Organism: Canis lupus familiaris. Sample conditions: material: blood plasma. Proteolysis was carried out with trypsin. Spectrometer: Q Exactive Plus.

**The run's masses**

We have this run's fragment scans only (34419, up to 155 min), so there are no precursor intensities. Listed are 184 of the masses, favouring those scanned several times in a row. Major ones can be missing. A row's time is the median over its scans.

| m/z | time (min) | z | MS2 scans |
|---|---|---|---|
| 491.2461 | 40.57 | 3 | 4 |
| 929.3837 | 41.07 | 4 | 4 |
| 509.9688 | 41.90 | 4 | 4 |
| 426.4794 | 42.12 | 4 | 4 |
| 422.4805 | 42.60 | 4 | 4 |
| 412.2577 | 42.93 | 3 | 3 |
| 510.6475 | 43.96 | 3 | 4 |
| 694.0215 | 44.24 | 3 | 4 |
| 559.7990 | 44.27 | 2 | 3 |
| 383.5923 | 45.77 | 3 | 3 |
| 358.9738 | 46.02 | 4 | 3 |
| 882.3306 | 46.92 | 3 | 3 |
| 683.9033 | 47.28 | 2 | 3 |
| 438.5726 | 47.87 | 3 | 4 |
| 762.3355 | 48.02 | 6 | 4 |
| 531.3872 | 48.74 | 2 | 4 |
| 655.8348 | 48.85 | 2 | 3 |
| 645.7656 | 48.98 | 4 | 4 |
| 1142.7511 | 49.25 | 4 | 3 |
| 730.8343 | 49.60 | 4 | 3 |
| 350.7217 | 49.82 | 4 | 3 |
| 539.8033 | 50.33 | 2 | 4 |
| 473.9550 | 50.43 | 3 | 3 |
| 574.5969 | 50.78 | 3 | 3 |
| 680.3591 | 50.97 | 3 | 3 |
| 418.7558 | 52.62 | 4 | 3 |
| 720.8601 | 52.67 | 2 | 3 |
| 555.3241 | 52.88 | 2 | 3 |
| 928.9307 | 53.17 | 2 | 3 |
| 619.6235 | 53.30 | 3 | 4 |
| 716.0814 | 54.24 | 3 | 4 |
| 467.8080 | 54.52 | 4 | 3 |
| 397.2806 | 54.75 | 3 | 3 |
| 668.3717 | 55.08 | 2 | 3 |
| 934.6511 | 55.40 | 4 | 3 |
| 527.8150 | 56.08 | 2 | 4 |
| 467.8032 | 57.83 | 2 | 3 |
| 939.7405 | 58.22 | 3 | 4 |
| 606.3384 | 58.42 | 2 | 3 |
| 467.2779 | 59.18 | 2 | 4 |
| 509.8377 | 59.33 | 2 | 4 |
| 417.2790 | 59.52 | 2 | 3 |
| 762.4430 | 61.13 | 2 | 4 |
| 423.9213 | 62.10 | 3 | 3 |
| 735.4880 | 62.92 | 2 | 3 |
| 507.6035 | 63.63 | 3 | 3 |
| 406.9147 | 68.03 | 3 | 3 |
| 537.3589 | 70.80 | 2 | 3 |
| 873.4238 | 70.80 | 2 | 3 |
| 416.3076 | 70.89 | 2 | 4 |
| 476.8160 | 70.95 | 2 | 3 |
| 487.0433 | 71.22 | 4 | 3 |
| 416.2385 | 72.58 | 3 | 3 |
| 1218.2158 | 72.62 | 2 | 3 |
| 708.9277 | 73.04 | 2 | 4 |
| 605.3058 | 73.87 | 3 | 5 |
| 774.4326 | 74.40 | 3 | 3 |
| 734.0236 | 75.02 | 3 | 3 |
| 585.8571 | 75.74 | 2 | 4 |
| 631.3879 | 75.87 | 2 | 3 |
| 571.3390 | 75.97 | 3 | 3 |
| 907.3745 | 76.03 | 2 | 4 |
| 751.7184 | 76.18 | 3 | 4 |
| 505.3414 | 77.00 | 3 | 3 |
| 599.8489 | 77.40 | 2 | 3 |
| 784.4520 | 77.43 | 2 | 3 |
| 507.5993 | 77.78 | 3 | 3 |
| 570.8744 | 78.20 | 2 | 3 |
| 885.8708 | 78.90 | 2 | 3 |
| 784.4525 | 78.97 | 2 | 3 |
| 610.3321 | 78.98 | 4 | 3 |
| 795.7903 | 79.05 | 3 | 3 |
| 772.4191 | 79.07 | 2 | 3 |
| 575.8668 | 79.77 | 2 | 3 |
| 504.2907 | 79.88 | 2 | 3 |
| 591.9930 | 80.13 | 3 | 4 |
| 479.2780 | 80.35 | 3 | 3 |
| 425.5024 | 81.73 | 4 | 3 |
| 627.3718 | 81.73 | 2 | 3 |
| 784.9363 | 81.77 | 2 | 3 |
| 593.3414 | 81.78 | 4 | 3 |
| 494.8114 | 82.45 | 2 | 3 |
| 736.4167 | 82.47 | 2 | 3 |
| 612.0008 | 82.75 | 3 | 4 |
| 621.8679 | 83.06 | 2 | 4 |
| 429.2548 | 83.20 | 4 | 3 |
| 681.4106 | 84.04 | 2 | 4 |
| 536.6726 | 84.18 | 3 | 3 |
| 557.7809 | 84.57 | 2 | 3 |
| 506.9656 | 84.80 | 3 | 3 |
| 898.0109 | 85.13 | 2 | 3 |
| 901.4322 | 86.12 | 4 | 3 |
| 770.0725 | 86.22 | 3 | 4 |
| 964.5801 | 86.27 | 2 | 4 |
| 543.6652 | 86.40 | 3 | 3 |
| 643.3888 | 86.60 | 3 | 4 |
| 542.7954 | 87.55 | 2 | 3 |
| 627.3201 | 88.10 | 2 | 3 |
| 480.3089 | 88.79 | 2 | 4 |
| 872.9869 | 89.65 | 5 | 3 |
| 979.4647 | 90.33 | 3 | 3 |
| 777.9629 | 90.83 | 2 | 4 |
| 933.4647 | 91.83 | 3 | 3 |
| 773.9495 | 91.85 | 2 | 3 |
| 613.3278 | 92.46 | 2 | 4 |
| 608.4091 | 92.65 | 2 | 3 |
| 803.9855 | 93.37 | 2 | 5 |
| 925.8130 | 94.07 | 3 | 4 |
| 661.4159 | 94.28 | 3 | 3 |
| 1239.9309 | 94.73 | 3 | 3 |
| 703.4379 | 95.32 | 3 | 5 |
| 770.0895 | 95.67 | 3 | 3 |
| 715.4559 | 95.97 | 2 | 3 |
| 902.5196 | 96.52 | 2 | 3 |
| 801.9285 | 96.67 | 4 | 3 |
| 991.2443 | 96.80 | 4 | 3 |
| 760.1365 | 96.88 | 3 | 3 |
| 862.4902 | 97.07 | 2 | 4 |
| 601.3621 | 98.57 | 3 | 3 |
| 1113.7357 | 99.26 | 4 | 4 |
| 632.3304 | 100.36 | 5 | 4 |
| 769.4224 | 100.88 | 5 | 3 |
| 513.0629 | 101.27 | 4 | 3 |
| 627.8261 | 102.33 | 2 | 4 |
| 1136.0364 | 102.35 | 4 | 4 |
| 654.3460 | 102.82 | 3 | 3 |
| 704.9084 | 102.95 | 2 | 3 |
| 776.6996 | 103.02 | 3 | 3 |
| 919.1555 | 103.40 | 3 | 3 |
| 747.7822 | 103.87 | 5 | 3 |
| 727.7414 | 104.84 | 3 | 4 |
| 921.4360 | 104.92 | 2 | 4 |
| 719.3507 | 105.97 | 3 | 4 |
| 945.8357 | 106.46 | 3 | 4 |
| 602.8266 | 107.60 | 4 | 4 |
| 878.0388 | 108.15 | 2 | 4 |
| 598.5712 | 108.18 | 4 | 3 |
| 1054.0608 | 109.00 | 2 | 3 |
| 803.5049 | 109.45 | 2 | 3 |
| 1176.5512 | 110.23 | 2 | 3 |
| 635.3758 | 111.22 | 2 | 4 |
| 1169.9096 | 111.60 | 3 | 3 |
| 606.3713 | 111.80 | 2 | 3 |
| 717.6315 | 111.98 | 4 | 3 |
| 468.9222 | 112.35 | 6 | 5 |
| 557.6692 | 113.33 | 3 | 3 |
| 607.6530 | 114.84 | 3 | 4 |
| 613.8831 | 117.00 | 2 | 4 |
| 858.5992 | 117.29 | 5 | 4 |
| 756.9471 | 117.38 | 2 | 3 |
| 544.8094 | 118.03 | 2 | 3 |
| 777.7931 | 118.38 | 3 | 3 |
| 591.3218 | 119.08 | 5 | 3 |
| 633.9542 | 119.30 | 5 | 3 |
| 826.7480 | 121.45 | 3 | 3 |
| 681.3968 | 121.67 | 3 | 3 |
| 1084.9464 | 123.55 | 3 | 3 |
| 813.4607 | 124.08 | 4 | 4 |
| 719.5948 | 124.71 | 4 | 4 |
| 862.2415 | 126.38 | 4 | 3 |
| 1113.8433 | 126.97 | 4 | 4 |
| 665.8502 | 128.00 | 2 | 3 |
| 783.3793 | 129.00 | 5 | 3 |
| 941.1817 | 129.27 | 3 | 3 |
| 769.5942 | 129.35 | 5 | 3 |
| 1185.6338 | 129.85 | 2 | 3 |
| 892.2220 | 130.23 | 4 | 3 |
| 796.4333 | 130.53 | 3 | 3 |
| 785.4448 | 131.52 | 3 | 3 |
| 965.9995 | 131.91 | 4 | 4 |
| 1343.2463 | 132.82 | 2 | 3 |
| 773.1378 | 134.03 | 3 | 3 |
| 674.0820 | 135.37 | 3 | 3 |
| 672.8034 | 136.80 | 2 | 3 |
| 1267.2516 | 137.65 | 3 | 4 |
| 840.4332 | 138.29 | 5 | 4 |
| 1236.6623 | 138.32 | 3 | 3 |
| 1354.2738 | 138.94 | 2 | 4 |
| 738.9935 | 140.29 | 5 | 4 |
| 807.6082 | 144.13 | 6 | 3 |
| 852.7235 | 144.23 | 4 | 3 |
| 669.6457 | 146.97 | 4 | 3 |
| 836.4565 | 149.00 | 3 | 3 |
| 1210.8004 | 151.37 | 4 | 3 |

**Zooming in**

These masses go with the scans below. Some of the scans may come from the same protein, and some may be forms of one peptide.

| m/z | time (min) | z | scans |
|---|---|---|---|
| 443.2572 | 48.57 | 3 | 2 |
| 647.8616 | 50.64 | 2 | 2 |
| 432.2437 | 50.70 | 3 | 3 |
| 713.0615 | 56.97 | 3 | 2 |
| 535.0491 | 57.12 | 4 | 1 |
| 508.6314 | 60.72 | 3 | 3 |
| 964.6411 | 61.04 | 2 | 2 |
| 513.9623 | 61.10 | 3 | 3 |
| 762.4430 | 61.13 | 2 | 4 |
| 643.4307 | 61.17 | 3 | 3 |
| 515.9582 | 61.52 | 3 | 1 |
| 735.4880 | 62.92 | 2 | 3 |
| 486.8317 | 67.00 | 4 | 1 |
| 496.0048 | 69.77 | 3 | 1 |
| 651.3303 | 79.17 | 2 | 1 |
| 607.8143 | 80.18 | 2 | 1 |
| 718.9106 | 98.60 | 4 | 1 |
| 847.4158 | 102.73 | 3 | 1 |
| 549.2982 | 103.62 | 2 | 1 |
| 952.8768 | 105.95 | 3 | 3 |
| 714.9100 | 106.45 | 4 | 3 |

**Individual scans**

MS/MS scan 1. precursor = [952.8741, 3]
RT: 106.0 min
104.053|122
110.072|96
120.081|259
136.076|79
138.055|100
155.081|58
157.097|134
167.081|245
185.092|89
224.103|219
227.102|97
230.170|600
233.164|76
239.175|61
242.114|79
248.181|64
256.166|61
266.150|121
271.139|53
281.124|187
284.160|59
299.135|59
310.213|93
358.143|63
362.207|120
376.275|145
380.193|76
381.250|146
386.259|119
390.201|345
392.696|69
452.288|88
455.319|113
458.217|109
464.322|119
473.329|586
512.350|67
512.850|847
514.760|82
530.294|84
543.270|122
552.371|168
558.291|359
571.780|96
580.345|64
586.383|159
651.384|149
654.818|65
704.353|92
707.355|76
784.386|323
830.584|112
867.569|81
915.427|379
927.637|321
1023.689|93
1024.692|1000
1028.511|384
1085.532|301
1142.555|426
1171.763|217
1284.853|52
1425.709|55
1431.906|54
Fragment matches:
376.275 → y1 +K[+229.1629]
473.329 → y2 +P
830.584 → y3 +K[+229.1629]
927.637 → y4 +P
464.322 → y4(2+)
1024.692 → y5 +P
512.850 → y5(2+)
1171.763 → y6 +F
586.383 → y6(2+)
1284.853 → y7 +I
1431.906 → y8 +F
390.201 → b1 +[+229.1629]-C[+57.0215]
558.291 → b3 +PA
784.386 → b5 +PE
915.427 → b6 +M
1028.511 → b7 +L
1085.532 → b8 +G
1142.555 → b9 +G
1425.709 → b12 +PSV
455.319 → y2-H2O
362.207 → a1
530.294 → a3
155.081 → GP internal
157.097 → PS-CO internal
167.081 → PS-H2O internal
185.092 → PS internal
224.103 → GPS-H2O internal
227.102 → PE internal
242.114 → GPS internal
266.150 → PAP internal
284.160 → PSV internal
299.135 → GGPS internal
358.143 → PEM internal
552.371 → PPK[+229.1629] internal
104.053 → Imm-M
120.081 → Imm-F
230.170 → intact tag
Best candidate: [+229.1629]-C[+57.0215]PAPEMLGGPSVFIFPPK[+229.1629]PK[+229.1629]
Confidence in the match: 99%

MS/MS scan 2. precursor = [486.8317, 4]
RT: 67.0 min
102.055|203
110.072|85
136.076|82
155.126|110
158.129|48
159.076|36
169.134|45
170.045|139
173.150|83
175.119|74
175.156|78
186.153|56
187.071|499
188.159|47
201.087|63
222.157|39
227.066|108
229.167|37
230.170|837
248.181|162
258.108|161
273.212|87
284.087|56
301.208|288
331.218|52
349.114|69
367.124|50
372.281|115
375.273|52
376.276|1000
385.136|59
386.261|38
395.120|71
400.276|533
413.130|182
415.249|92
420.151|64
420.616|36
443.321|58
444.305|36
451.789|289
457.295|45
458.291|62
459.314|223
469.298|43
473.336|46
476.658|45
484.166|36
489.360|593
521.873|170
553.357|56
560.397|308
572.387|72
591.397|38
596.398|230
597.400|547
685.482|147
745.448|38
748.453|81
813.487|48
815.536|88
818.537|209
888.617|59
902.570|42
Fragment matches:
376.276 → y1 +K[+229.1629]
489.360 → y2 +L
685.482 → y4 +PV
521.873 → y5(2+) +K[+229.1629]
331.218 → b1 +[+229.1629]-T
902.570 → b4 +K[+229.1629]VD
451.789 → b4(2+)
420.616 → b5(3+) +K[+229.1629]
230.170 → intact tag
Best candidate: [+229.1629]-TK[+229.1629]VDK[+229.1629]PVLK[+229.1629]
Confidence in the match: 99%

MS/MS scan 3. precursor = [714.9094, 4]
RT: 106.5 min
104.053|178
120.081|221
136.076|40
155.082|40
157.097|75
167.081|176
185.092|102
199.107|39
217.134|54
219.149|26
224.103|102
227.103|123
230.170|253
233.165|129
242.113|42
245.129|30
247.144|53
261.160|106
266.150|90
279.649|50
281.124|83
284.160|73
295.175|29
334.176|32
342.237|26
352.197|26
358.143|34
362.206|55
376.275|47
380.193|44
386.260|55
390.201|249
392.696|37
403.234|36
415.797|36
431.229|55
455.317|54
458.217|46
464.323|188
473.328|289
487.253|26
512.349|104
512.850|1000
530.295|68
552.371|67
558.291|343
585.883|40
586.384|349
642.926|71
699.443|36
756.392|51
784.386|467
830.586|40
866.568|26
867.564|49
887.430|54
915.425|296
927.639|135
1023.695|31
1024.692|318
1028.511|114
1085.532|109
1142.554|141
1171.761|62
The same neutral mass as scan 1, at another charge. Recurring here: scan 1's y2, y3, y4, y4(2+), y5, y5(2+), y6 and y6(2+).
Fragment matches:
376.275 → y1 +K[+229.1629]
473.328 → y2 +P
830.586 → y3 +K[+229.1629]
415.797 → y3(2+)
927.639 → y4 +P
464.323 → y4(2+)
1024.692 → y5 +P
512.850 → y5(2+)
342.237 → y5(3+)
1171.761 → y6 +F
586.384 → y6(2+)
642.926 → y7(2+) +I
390.201 → b1 +[+229.1629]-C[+57.0215]
487.253 → b2 +P
558.291 → b3 +A
784.386 → b5 +PE
915.425 → b6 +M
1028.511 → b7 +L
1085.532 → b8 +G
1142.554 → b9 +G
455.317 → y2-H2O
362.206 → a1
530.295 → a3
756.392 → a5
887.430 → a6
155.082 → GP internal
157.097 → PS-CO internal
167.081 → PS-H2O internal
185.092 → PS internal
199.107 → PE-CO internal
217.134 → FP-CO internal
219.149 → VF-CO internal
224.103 → GPS-H2O internal
227.103 → PE internal
233.165 → FI-CO internal
242.113 → GPS internal
245.129 → FP internal
247.144 → VF internal
261.160 → FI internal
266.150 → PAP internal
284.160 → PSV internal
334.176 → SVF internal
358.143 → PEM internal
431.229 → PSVF internal
552.371 → PPK[+229.1629] internal
699.443 → FPPK[+229.1629] internal
104.053 → Imm-M
120.081 → Imm-F
230.170 → intact tag
Best candidate: [+229.1629]-C[+57.0215]PAPEMLGGPSVFIFPPK[+229.1629]PK[+229.1629]
Confidence in the match: 99%

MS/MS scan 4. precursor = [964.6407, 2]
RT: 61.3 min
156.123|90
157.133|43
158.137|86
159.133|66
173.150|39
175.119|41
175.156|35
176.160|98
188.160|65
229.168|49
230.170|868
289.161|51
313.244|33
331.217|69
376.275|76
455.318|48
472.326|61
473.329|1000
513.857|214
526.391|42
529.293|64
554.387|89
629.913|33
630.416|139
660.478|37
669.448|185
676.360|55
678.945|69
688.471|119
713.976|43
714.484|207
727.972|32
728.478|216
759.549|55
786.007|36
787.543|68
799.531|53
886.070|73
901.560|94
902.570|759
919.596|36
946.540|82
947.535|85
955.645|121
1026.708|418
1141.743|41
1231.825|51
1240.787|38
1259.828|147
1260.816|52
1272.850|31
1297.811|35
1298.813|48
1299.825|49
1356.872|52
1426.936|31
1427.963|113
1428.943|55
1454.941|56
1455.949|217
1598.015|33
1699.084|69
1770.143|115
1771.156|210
Fragment matches:
376.275 → y1 +K[+229.1629]
473.329 → y2 +P
669.448 → y4 +PV
1026.708 → y5 +K[+229.1629]
513.857 → y5(2+)
1141.743 → y6 +D
799.531 → y8(2+) +K[+229.1629]V
331.217 → b1 +[+229.1629]-T
688.471 → b2 +K[+229.1629]
787.543 → b3 +V
902.570 → b4 +D
1259.828 → b5 +K[+229.1629]
630.416 → b5(2+)
1356.872 → b6 +P
678.945 → b6(2+)
1455.949 → b7 +V
728.478 → b7(2+)
455.318 → y2-H2O
554.387 → y3-H2O
660.478 → a2
759.549 → a3
1231.825 → a5
1427.963 → a7
230.170 → intact tag
Best candidate: [+229.1629]-TK[+229.1629]VDK[+229.1629]PVPK[+229.1629]
Confidence in the match: 99%

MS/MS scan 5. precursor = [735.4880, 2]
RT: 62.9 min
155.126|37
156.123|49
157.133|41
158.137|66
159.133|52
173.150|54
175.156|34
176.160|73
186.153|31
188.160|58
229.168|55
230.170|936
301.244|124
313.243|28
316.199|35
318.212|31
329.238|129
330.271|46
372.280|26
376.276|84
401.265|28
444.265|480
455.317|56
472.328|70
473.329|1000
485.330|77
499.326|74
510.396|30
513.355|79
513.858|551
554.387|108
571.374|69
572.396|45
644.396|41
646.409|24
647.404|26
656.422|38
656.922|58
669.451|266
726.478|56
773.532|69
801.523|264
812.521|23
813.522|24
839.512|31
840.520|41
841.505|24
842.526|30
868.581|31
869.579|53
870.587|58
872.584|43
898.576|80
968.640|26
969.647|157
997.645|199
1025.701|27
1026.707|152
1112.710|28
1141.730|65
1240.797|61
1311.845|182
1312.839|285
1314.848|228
Compared with scan 4, the neutral mass is about 458.31 Da lighter. The peaks in common include that scan's y1, y2, y4, y5, y5(2+) and y6. Shifted by that mass: scan 4's b3 to 329.238 (b1 here), b4 to 444.265 (b2 here), b5 to 801.523 (b3 here), b6 to 898.576 (b4 here), b7 to 997.645 (b5 here).
Fragment matches:
376.276 → y1 +K[+229.1629]
473.329 → y2 +P
572.396 → y3 +V
669.451 → y4 +P
1026.707 → y5 +K[+229.1629]
513.858 → y5(2+)
1141.730 → y6 +D
571.374 → y6(2+)
329.238 → b1 +[+229.1629]-V
444.265 → b2 +D
801.523 → b3 +K[+229.1629]
898.576 → b4 +P
997.645 → b5 +V
499.326 → b5(2+)
455.317 → y2-H2O
554.387 → y3-H2O
301.244 → a1
773.532 → a3
870.587 → a4
969.647 → a5
726.478 → p-H2O(2+)
230.170 → intact tag
Best candidate: [+229.1629]-VDK[+229.1629]PVPK[+229.1629]
Confidence in the match: 99%

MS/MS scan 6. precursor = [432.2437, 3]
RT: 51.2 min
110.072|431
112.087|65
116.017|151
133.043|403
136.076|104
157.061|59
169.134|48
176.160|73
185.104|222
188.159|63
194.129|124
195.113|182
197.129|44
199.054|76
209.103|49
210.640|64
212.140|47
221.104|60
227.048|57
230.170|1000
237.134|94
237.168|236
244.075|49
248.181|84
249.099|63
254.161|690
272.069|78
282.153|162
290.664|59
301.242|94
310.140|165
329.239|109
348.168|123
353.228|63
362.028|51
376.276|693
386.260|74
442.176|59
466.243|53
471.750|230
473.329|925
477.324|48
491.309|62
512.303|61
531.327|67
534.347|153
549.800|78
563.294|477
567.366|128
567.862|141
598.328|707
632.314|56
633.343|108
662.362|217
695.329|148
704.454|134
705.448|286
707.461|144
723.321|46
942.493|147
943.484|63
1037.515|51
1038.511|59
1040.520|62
Fragment matches:
376.276 → y1 +K[+229.1629]
473.329 → y2 +P
237.168 → y2(2+)
942.493 → y6
471.750 → y6(2+)
549.800 → y7(2+) +R
598.328 → y8(2+) +P
197.129 → b2 +VP
353.228 → b3 +R
662.362 → b6 +PPD
169.134 → a2
310.140 → PPD internal
466.243 → RPPD internal
563.294 → PRPPD internal
723.321 → PRPPDC[+57.0215] internal
112.087 → Imm-R-NH3
133.043 → Imm-C(cam)
230.170 → intact tag
Best candidate: VPRPPDC[+57.0215]PK[+229.1629]
Confidence in the match: 99%

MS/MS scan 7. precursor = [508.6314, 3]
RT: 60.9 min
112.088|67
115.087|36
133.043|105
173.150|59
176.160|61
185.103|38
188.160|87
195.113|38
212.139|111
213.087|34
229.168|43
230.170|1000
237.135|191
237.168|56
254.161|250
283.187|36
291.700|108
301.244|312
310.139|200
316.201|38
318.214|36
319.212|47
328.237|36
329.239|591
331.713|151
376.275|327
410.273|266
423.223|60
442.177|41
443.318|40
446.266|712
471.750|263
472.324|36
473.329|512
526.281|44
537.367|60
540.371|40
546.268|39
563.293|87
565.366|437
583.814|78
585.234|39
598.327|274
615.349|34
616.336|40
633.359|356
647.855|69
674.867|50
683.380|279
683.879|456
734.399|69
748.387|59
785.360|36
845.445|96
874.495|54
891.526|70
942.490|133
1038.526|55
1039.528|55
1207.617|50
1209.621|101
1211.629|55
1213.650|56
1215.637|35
Against scan 6, the neutral mass is about 229.16 Da heavier. Recurring here: that scan's y1, y2, y2(2+), y6, y6(2+) and y8(2+). Moved by the same mass: that scan's b6 to 891.526.
Fragment matches:
376.275 → y1 +K[+229.1629]
473.329 → y2 +P
237.168 → y2(2+)
633.359 → y3 +C[+57.0215]
748.387 → y4 +D
845.445 → y5 +P
423.223 → y5(2+)
942.490 → y6 +P
471.750 → y6(2+)
598.327 → y8(2+) +PR
329.239 → b1 +[+229.1629]-V
291.700 → b3(2+) +PR
891.526 → b6 +PPD
446.266 → b6(2+)
526.281 → b7(2+) +C[+57.0215]
615.349 → y3-H2O
616.336 → y3-NH3
565.366 → b3-NH3
283.187 → b3-NH3(2+)
331.713 → b4-NH3(2+)
874.495 → b6-NH3
301.244 → a1
195.113 → PP internal
213.087 → PD internal
254.161 → PR internal
310.139 → PPD internal
563.293 → PRPPD internal
112.088 → Imm-R-NH3
133.043 → Imm-C(cam)
230.170 → intact tag
Best candidate: [+229.1629]-VPRPPDC[+57.0215]PK[+229.1629]
Confidence in the match: 99%

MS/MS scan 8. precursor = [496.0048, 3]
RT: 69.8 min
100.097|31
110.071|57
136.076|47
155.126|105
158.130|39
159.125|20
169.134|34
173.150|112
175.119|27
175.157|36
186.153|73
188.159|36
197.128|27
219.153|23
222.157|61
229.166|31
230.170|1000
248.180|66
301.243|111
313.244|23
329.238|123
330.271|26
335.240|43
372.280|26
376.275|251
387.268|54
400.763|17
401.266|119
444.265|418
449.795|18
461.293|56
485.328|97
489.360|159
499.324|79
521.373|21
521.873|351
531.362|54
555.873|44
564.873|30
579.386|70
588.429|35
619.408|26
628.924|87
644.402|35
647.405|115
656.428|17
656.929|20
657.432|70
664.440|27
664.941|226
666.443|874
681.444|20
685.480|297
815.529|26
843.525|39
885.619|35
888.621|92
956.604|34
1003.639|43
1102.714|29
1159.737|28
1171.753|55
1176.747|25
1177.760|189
Compared with scan 2, the neutral mass is about 458.31 Da lighter. Recurring here: scan 2's y1, y2, y4 and y5(2+). Moved by the same mass: that scan's b4 to 444.265 (b2 here).
Fragment matches:
376.275 → y1 +K[+229.1629]
489.360 → y2 +L
588.429 → y3 +V
685.480 → y4 +P
229.166 → y4(3+)
521.873 → y5(2+) +K[+229.1629]
579.386 → y6(2+) +D
329.238 → b1 +[+229.1629]-V
444.265 → b2 +D
401.266 → b3(2+) +K[+229.1629]
449.795 → b4(2+) +P
499.324 → b5(2+) +V
555.873 → b6(2+) +L
301.243 → a1
230.170 → intact tag
Best candidate: [+229.1629]-VDK[+229.1629]PVLK[+229.1629]
Confidence in the match: 99%

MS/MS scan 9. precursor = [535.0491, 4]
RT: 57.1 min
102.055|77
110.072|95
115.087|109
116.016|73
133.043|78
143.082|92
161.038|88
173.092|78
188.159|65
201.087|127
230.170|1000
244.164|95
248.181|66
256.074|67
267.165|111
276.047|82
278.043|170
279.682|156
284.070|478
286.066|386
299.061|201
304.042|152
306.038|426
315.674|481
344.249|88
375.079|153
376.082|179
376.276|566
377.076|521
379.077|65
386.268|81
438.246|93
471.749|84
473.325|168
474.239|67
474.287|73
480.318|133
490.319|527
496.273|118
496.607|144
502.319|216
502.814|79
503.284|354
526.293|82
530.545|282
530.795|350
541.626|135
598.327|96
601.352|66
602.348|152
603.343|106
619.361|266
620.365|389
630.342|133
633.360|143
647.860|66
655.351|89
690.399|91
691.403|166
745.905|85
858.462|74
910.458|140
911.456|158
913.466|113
Compared with scan 7, the neutral mass is about 613.29 Da heavier. The peaks in common include scan 7's y1, y2, y3, y6(2+) and y8(2+).
Fragment matches:
376.276 → y1 +K[+229.1629]
473.325 → y2 +P
633.360 → y3 +C[+57.0215]
471.749 → y6(2+) +PPD
598.327 → y8(2+) +PR
647.860 → y9(2+) +V
503.284 → y11(3+) +GR
541.626 → y12(3+) +N[+0.9840]
386.268 → b1 +[+229.1629]-R
630.342 → b3 +EN[+0.9840]
315.674 → b3(2+)
745.905 → y11-NH3(2+)
602.348 → a3
530.545 → p-H2O(4+)
530.795 → p-NH3(4+)
102.055 → Imm-E
133.043 → Imm-C(cam)
230.170 → intact tag
Best candidate: [+229.1629]-REN[+0.9840]GRVPRPPDC[+57.0215]PK[+229.1629]
Confidence in the match: 90%

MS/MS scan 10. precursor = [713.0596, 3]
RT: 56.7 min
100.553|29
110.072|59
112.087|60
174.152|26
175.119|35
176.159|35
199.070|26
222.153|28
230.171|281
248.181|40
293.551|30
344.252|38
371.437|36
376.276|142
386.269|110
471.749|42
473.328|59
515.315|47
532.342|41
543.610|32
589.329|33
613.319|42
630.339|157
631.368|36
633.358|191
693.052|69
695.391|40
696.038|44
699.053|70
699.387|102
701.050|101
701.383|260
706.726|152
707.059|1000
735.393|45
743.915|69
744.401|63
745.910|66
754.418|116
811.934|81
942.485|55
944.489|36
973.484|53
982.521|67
Same neutral mass as scan 9, at another charge and at about the same time. Shared peaks include scan 9's b1, b3, y1, y2, y3 and y6(2+).
Fragment matches:
376.276 → y1 +K[+229.1629]
473.328 → y2 +P
633.358 → y3 +C[+57.0215]
942.485 → y6 +PPD
471.749 → y6(2+)
754.418 → y11(2+)
811.934 → y12(2+) +N[+0.9840]
386.269 → b1 +[+229.1629]-R
515.315 → b2 +E
630.339 → b3 +N[+0.9840]
695.391 → b10(2+)
589.329 → y8-H2O(2+)
745.910 → y11-NH3(2+)
613.319 → b3-NH3
743.915 → b11-H2O(2+)
744.401 → b11-NH3(2+)
707.059 → p-H2O(3+)
112.087 → Imm-R-NH3
230.171 → intact tag
Best candidate: [+229.1629]-REN[+0.9840]GRVPRPPDC[+57.0215]PK[+229.1629]
Confidence in the match: 99%

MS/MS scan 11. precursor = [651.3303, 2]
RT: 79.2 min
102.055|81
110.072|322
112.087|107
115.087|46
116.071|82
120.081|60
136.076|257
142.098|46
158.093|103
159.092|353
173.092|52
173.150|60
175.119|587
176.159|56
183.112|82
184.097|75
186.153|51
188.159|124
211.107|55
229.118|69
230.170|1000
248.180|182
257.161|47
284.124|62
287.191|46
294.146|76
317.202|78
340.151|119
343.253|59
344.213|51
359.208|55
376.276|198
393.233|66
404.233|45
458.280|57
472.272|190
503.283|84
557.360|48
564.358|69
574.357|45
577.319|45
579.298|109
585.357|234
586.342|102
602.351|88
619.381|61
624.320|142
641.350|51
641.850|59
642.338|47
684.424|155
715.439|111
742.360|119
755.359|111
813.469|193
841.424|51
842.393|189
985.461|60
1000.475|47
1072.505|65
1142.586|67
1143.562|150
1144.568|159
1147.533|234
Fragment matches:
175.119 → y1 +R
985.461 → y8
317.202 → b1 +[+229.1629]-S
404.233 → b2 +S
624.320 → b4 +YG
755.359 → b5 +M
842.393 → b6 +S
158.093 → y1-NH3
257.161 → y2-NH3
112.087 → Imm-R-NH3
136.076 → Imm-Y
159.092 → Imm-W
230.170 → intact tag
Best candidate: [+229.1629]-SSYGMSWVR
Confidence in the match: 99%

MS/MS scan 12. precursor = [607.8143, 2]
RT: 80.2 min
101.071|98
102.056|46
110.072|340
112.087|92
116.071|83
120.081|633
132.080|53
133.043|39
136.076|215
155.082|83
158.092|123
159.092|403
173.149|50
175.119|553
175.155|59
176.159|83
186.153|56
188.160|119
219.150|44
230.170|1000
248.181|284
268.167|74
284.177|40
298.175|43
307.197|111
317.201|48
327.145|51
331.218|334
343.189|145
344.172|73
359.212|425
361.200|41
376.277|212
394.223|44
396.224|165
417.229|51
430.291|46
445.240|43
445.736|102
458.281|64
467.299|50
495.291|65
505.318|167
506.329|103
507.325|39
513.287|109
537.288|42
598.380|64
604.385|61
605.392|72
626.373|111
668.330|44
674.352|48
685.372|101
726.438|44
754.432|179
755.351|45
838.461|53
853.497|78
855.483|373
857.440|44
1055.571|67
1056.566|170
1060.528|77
Relative to scan 11, the neutral mass is about 87.03 Da lighter. The peaks in common include that scan's b1 and y1. Shifted by that mass: that scan's b4 to 537.288 (b3 here), b5 to 668.330 (b4 here), b6 to 755.351 (b5 here).
Fragment matches:
175.119 → y1 +R
317.201 → b1 +[+229.1629]-S
537.288 → b3 +YG
668.330 → b4 +M
755.351 → b5 +S
158.092 → y1-NH3
112.087 → Imm-R-NH3
136.076 → Imm-Y
159.092 → Imm-W
230.170 → intact tag
Best candidate: [+229.1629]-SYGMSWVR
Confidence in the match: 60%

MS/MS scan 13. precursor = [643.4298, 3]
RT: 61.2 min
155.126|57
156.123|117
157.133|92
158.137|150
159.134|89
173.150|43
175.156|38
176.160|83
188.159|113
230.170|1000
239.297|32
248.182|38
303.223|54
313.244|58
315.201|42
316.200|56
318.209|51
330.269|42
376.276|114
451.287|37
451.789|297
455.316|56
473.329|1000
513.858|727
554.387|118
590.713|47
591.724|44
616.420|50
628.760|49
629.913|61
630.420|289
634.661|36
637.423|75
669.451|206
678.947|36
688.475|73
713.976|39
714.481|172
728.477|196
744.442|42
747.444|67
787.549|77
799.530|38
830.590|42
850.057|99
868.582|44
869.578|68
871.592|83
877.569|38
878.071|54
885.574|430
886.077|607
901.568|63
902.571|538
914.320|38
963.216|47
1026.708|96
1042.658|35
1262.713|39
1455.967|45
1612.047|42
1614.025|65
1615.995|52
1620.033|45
Same neutral mass as scan 4, in a different charge state and at about the same time. Recurring here: that scan's b6(2+), b7(2+), y1, y2, y4, y5, y5(2+) and y8(2+).
Fragment matches:
376.276 → y1 +K[+229.1629]
473.329 → y2 +P
669.451 → y4 +PV
1026.708 → y5 +K[+229.1629]
513.858 → y5(2+)
799.530 → y8(2+) +K[+229.1629]VD
688.475 → b2 +[+229.1629]-TK[+229.1629]
787.549 → b3 +V
902.571 → b4 +D
451.789 → b4(2+)
630.420 → b5(2+) +K[+229.1629]
678.947 → b6(2+) +P
728.477 → b7(2+) +V
455.316 → y2-H2O
554.387 → y3-H2O
303.223 → a1
637.423 → p-H2O(3+)
230.170 → intact tag
Best candidate: [+229.1629]-TK[+229.1629]VDK[+229.1629]PVPK[+229.1629]
Confidence in the match: 99%

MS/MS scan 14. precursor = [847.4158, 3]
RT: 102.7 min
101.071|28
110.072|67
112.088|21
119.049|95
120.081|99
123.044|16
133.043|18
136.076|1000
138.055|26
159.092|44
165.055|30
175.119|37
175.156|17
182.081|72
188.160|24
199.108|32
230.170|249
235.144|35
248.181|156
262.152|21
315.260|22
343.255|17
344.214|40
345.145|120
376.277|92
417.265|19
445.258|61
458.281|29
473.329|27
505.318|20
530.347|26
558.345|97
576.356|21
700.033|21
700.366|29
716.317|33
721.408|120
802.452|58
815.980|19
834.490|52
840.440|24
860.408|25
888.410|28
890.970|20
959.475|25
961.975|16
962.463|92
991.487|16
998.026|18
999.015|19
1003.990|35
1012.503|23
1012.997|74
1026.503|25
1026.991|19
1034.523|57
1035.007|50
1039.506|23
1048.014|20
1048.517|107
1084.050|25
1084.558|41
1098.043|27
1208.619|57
Fragment matches:
182.081 → y1 +Y
345.145 → y2 +Y
1048.517 → y17(2+)
344.214 → b1 +[+229.1629]-N
445.258 → b2 +T
558.345 → b3 +L
721.408 → b4 +Y
834.490 → b5 +L
1039.506 → y17-H2O(2+)
417.265 → a2
530.347 → a3
101.071 → Imm-Q
112.088 → Imm-R-NH3
136.076 → Imm-Y
230.170 → intact tag
Best candidate: [+229.1629]-NTLYLQM[+15.9949]NSLRTEDTAVYY
Confidence in the match: 45%

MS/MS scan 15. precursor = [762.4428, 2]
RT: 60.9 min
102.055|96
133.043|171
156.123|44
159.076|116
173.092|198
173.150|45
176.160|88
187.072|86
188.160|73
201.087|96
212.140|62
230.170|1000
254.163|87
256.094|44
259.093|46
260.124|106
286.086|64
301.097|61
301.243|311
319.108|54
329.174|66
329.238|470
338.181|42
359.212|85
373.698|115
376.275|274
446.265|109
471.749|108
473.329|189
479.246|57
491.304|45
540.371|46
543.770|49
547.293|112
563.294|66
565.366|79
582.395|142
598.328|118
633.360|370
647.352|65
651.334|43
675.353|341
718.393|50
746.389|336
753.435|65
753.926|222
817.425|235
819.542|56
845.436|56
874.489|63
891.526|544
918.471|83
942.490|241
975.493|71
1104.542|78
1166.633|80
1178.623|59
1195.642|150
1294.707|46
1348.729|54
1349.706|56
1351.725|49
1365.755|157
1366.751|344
The same neutral mass as scan 7, at another charge and at about the same time. Shared peaks include that scan's b6(2+), y1, y2, y3, y5, y6, y6(2+) and y8(2+).
Fragment matches:
376.275 → y1 +K[+229.1629]
473.329 → y2 +P
633.360 → y3 +C[+57.0215]
845.436 → y5 +PD
942.490 → y6 +P
471.749 → y6(2+)
1195.642 → y8 +PR
598.328 → y8(2+)
329.238 → b1 +[+229.1629]-V
582.395 → b3 +PR
891.526 → b6 +PPD
446.265 → b6(2+)
1178.623 → y8-NH3
565.366 → b3-NH3
874.489 → b6-NH3
301.243 → a1
753.435 → p-H2O(2+)
753.926 → p-NH3(2+)
563.294 → PRPPD internal
133.043 → Imm-C(cam)
230.170 → intact tag
Best candidate: [+229.1629]-VPRPPDC[+57.0215]PK[+229.1629]
Confidence in the match: 99%

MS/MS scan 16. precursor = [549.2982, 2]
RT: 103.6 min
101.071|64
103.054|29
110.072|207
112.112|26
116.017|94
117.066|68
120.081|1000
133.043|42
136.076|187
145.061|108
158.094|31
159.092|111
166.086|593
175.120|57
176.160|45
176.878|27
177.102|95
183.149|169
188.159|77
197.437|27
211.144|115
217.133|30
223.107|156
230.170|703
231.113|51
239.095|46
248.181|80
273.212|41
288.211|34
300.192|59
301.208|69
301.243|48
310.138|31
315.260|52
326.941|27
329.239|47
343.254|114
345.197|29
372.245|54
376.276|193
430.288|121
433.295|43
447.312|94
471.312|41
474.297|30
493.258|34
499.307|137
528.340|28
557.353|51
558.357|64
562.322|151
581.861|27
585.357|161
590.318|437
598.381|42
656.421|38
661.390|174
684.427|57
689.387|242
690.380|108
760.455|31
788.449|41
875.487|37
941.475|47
Fragment matches:
166.086 → y1 +F
223.107 → y2 +G
310.138 → y3 +S
343.254 → b1 +[+229.1629]-L
430.288 → b2 +S
590.318 → b3 +C[+57.0215]
689.387 → b4 +V
788.449 → b5 +V
875.487 → b6 +S
315.260 → a1
562.322 → a3
661.390 → a4
760.455 → a5
117.066 → SG-CO internal
145.061 → SG internal
120.081 → Imm-F
133.043 → Imm-C(cam)
230.170 → intact tag
Best candidate: [+229.1629]-LSC[+57.0215]VVSGF
Confidence in the match: 99%

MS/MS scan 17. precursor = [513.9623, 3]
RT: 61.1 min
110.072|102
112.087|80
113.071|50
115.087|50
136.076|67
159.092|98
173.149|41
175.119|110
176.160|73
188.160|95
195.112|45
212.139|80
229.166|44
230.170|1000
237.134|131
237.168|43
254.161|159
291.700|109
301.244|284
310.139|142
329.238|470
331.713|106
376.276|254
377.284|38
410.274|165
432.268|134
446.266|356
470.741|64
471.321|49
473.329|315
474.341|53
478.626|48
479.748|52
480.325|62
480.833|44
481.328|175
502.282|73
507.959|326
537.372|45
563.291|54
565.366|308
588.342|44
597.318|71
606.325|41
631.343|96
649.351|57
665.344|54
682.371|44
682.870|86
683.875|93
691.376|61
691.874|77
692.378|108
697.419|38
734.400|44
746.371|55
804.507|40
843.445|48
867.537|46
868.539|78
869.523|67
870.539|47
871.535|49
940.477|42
Fragment matches: none
Best candidate: unidentified

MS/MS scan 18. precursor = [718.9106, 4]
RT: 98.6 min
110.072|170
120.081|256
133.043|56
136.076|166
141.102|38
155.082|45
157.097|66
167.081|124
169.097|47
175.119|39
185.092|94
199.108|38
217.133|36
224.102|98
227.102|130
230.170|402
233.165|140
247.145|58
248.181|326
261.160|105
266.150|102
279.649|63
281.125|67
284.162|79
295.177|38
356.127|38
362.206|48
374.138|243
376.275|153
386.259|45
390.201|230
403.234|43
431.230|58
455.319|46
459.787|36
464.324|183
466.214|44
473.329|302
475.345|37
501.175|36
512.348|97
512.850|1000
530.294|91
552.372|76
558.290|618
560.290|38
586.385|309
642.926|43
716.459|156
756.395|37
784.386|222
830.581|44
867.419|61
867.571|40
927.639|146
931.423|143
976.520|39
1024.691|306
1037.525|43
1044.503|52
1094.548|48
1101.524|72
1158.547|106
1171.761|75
Relative to scan 3, the neutral mass is about 16.00 Da heavier. Recurring here: scan 3's y3, y4, y4(2+), y5, y5(2+), y6, y6(2+) and y7(2+). Moved by the same mass: scan 3's b6 to 931.423, b7 to 1044.503, b8 to 1101.524, b9 to 1158.547.
Fragment matches:
376.275 → y1 +K[+229.1629]
473.329 → y2 +P
830.581 → y3 +K[+229.1629]
927.639 → y4 +P
464.324 → y4(2+)
1024.691 → y5 +P
512.850 → y5(2+)
1171.761 → y6 +F
586.385 → y6(2+)
642.926 → y7(2+) +I
716.459 → y8(2+) +F
390.201 → b1 +[+229.1629]-C[+57.0215]
558.290 → b3 +PA
784.386 → b5 +PE
931.423 → b6 +M[+15.9949]
1044.503 → b7 +L
1101.524 → b8 +G
1158.547 → b9 +G
455.319 → y2-H2O
867.419 → b6-CH4SO
1037.525 → b8-CH4SO
1094.548 → b9-CH4SO
362.206 → a1
530.294 → a3
756.395 → a5
141.102 → PA-CO internal
155.082 → GP internal
157.097 → PS-CO internal
167.081 → PS-H2O internal
169.097 → PA internal
185.092 → PS internal
199.108 → PE-CO internal
227.102 → PE internal
233.165 → FI-CO internal
247.145 → VF internal
261.160 → FI internal
266.150 → PAP internal
284.162 → PSV internal
356.127 → PEM[+15.9949]-H2O internal
374.138 → PEM[+15.9949] internal
431.230 → PSVF internal
552.372 → PPK[+229.1629] internal
120.081 → Imm-F
133.043 → Imm-C(cam)
230.170 → intact tag
Best candidate: [+229.1629]-C[+57.0215]PAPEM[+15.9949]LGGPSVFIFPPK[+229.1629]PK[+229.1629]
Confidence in the match: 99%

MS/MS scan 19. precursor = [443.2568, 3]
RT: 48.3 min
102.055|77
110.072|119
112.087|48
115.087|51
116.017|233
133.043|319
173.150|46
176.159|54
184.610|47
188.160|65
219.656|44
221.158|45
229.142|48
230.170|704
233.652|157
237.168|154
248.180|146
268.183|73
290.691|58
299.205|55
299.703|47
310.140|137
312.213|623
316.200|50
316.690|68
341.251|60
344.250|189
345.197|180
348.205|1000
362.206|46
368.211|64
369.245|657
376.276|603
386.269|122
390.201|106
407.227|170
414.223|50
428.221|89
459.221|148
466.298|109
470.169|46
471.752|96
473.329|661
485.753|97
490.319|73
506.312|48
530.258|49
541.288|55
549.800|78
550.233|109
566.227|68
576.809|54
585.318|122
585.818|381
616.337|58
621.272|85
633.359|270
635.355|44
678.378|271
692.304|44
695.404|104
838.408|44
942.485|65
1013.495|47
Compared with scan 6, the neutral mass is about 33.04 Da heavier. Recurring here: that scan's y1, y2, y2(2+), y6 and y6(2+). Moved by the same mass: scan 6's b3 to 386.269 (b1 here), b6 to 695.404 (b4 here).
Fragment matches:
376.276 → y1 +K[+229.1629]
473.329 → y2 +P
237.168 → y2(2+)
633.359 → y3 +C[+57.0215]
942.485 → y6 +PPD
471.752 → y6(2+)
386.269 → b1 +[+229.1629]-R
290.691 → b3(2+) +PP
695.404 → b4 +D
348.205 → b4(2+)
428.221 → b5(2+) +C[+57.0215]
616.337 → y3-NH3
466.298 → b2-NH3
233.652 → b2-NH3(2+)
678.378 → b4-NH3
838.408 → b5-NH3
310.140 → PPD internal
470.169 → PPDC[+57.0215] internal
112.087 → Imm-R-NH3
133.043 → Imm-C(cam)
230.170 → intact tag
Best candidate: [+229.1629]-RPPDC[+57.0215]PK[+229.1629]
Confidence in the match: 95%

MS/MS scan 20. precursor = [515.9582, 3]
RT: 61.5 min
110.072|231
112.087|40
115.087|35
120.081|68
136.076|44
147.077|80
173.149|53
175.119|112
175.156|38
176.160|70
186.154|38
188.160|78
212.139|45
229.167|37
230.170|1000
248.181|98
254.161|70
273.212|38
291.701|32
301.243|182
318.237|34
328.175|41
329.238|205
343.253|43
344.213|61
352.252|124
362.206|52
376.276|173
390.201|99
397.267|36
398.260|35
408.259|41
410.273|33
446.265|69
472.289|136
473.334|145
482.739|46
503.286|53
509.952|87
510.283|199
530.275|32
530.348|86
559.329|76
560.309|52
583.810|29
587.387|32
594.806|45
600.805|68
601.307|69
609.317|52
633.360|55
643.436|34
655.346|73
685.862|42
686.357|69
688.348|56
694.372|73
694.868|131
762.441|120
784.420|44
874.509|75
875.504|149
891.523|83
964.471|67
Fragment matches: none
Best candidate: unknown

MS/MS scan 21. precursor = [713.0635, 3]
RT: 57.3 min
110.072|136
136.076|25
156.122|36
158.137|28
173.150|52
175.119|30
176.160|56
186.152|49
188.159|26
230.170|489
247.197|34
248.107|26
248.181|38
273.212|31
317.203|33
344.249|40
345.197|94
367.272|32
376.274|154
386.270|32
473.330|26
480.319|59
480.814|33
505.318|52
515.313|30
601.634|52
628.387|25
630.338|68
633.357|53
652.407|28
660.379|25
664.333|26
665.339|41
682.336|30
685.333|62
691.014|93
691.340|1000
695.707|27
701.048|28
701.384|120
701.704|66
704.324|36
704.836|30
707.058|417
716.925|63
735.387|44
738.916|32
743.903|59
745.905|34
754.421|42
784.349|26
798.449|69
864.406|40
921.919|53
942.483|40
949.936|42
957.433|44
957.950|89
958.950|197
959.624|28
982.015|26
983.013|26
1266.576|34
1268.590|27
Fragment matches:
376.274 → y1 +K[+229.1629]
473.330 → y2 +P
633.357 → y3 +C[+57.0215]
942.483 → y6 +PPD
754.421 → y11(2+)
386.270 → b1 +[+229.1629]-R
515.313 → b2 +E
630.338 → b3 +N[+0.9840]
745.905 → y11-NH3(2+)
743.903 → b11-H2O(2+)
707.058 → p-H2O(3+)
230.170 → intact tag
Best candidate: [+229.1629]-REN[+0.9840]GRVPRPPDC[+57.0215]PK[+229.1629]
Confidence in the match: 45%

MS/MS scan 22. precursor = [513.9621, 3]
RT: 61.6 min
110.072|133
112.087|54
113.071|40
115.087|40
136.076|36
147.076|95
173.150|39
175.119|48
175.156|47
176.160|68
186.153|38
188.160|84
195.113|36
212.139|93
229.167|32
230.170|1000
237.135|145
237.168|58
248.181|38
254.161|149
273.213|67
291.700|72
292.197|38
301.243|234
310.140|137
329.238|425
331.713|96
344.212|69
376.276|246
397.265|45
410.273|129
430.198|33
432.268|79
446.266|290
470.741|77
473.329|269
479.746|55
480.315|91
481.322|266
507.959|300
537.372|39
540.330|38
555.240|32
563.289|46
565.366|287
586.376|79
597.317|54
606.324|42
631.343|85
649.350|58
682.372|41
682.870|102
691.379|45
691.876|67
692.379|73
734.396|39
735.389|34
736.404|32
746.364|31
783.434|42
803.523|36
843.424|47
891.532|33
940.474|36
Compared with scan 7, this peptide measures about 15.99 Da heavier. The peaks in common include that scan's b1, b3(2+), b6, b6(2+) and y1. Shifted by that mass, divided by the ion's charge: scan 7's y3 to 649.350, y6(2+) to 479.746, y8(2+) to 606.324.
Fragment matches:
376.276 → y1 +K[+229.1629]
649.350 → y3 +C[+57.0215]P[+15.9949]
479.746 → y6(2+) +PPD
606.324 → y8(2+) +PR
329.238 → b1 +[+229.1629]-V
291.700 → b3(2+) +PR
891.532 → b6 +PPD
446.266 → b6(2+)
631.343 → y3-H2O
746.364 → y4-H2O
843.424 → y5-H2O
940.474 → y6-H2O
470.741 → y6-H2O(2+)
597.317 → y8-H2O(2+)
565.366 → b3-NH3
331.713 → b4-NH3(2+)
301.243 → a1
507.959 → p-H2O(3+)
310.140 → PPD internal
112.087 → Imm-R-NH3
230.170 → intact tag
Best candidate: [+229.1629]-VPRPPDC[+57.0215]P[+15.9949]K[+229.1629]
Confidence in the match: 80%
Alternative assignments: [+229.1629]-VPRPP[+15.9949]DC[+57.0215]PK[+229.1629] (5%)
Localization is not certain.

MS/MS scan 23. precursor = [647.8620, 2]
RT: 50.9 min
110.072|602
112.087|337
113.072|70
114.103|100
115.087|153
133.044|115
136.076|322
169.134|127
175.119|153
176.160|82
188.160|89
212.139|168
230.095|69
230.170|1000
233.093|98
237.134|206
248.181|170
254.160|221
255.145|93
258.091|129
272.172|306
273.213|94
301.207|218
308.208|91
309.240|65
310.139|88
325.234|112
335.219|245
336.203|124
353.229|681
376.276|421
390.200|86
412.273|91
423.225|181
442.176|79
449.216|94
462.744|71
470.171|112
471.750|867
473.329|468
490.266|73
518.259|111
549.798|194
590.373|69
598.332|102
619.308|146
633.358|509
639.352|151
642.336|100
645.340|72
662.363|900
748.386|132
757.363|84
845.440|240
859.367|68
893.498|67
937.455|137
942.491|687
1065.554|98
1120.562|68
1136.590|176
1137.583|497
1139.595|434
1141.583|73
The same neutral mass as scan 6, at another charge and at about the same time. The peaks in common include scan 6's b3, b6, y1, y2, y6, y6(2+), y7(2+) and y8(2+).
Fragment matches:
376.276 → y1 +K[+229.1629]
473.329 → y2 +P
633.358 → y3 +C[+57.0215]
748.386 → y4 +D
845.440 → y5 +P
423.225 → y5(2+)
942.491 → y6 +P
471.750 → y6(2+)
549.798 → y7(2+) +R
598.332 → y8(2+) +P
353.229 → b3 +VPR
662.363 → b6 +PPD
462.744 → y6-H2O(2+)
335.219 → b3-H2O
336.203 → b3-NH3
645.340 → b6-NH3
169.134 → a2
325.234 → a3
639.352 → p-NH3(2+)
230.095 → C[+57.0215]P-CO internal
254.160 → PR internal
258.091 → C[+57.0215]P internal
310.139 → PPD internal
470.171 → PPDC[+57.0215] internal
112.087 → Imm-R-NH3
133.044 → Imm-C(cam)
230.170 → intact tag
Best candidate: VPRPPDC[+57.0215]PK[+229.1629]
Confidence in the match: 99%

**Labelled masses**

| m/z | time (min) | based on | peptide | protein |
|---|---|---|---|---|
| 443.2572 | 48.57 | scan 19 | [+229.1629]-RPPDC[+57.0215]PK[+229.1629] | Ig-like domain-containing protein (A0A8C0Q6U1) |
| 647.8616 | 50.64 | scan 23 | VPRPPDC[+57.0215]PK[+229.1629] | Ig-like domain-containing protein (A0A8C0Q6U1) |
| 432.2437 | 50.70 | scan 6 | VPRPPDC[+57.0215]PK[+229.1629] | Ig-like domain-containing protein (A0A8C0Q6U1) |
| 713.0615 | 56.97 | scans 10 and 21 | [+229.1629]-REN[+0.9840]GRVPRPPDC[+57.0215]PK[+229.1629] | Ig-like domain-containing protein (A0A8C0Q6U1) |
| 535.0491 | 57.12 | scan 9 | [+229.1629]-REN[+0.9840]GRVPRPPDC[+57.0215]PK[+229.1629] | Ig-like domain-containing protein (A0A8C0Q6U1) |
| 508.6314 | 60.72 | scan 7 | [+229.1629]-VPRPPDC[+57.0215]PK[+229.1629] | Ig-like domain-containing protein (A0A8C0Q6U1) |
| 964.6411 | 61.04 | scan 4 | [+229.1629]-TK[+229.1629]VDK[+229.1629]PVPK[+229.1629] | Ig-like domain-containing protein (A0A8C0Q6U1) |
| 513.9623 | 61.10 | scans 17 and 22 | [+229.1629]-VPRPPDC[+57.0215]P[+15.9949]K[+229.1629] (site uncertain) | Ig-like domain-containing protein (A0A8C0Q6U1) |
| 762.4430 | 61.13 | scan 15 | [+229.1629]-VPRPPDC[+57.0215]PK[+229.1629] | Ig-like domain-containing protein (A0A8C0Q6U1) |
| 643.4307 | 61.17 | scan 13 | [+229.1629]-TK[+229.1629]VDK[+229.1629]PVPK[+229.1629] | Ig-like domain-containing protein (A0A8C0Q6U1) |
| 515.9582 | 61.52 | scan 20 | unlabelled | - |
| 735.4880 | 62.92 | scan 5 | [+229.1629]-VDK[+229.1629]PVPK[+229.1629] | Ig-like domain-containing protein (A0A8C0Q6U1) |
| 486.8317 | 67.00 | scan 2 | [+229.1629]-TK[+229.1629]VDK[+229.1629]PVLK[+229.1629] | a variant or close relative of Ig-like domain-containing protein (A0A8C0Q6U1) |
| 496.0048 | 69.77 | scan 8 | [+229.1629]-VDK[+229.1629]PVLK[+229.1629] | a variant or close relative of Ig-like domain-containing protein (A0A8C0Q6U1) |
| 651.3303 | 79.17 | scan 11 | [+229.1629]-SSYGMSWVR | Ig-like domain-containing protein (A0A8C0Q6U1) |
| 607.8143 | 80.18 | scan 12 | [+229.1629]-SYGMSWVR (uncertain) | Ig-like domain-containing protein (A0A8C0Q6U1), if the peptide is right |
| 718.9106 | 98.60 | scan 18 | [+229.1629]-C[+57.0215]PAPEM[+15.9949]LGGPSVFIFPPK[+229.1629]PK[+229.1629] | Ig-like domain-containing protein (A0A8C0Q6U1) |
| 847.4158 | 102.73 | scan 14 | [+229.1629]-NTLYLQM[+15.9949]NSLRTEDTAVYY (only a guess) | a variant or close relative of Ig-like domain-containing protein (A0A8C0Q6U1), if the peptide is right |
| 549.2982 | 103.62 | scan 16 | [+229.1629]-LSC[+57.0215]VVSGF | a variant or close relative of Ig-like domain-containing protein (A0A8C0Q6U1) |
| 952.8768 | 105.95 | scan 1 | [+229.1629]-C[+57.0215]PAPEMLGGPSVFIFPPK[+229.1629]PK[+229.1629] | Ig-like domain-containing protein (A0A8C0Q6U1) |
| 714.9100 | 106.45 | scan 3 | [+229.1629]-C[+57.0215]PAPEMLGGPSVFIFPPK[+229.1629]PK[+229.1629] | Ig-like domain-containing protein (A0A8C0Q6U1) |

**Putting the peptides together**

- Scans 1, 2, 3, 4, 5, 6, 7, 8, 9, 10, 11, 13, 15, 16, 18, 19, 22 and 23: 10 peptides of Ig-like domain-containing protein (A0A8C0Q6U1) or of its close relatives. Scans 12, 14 and 21 may belong here too.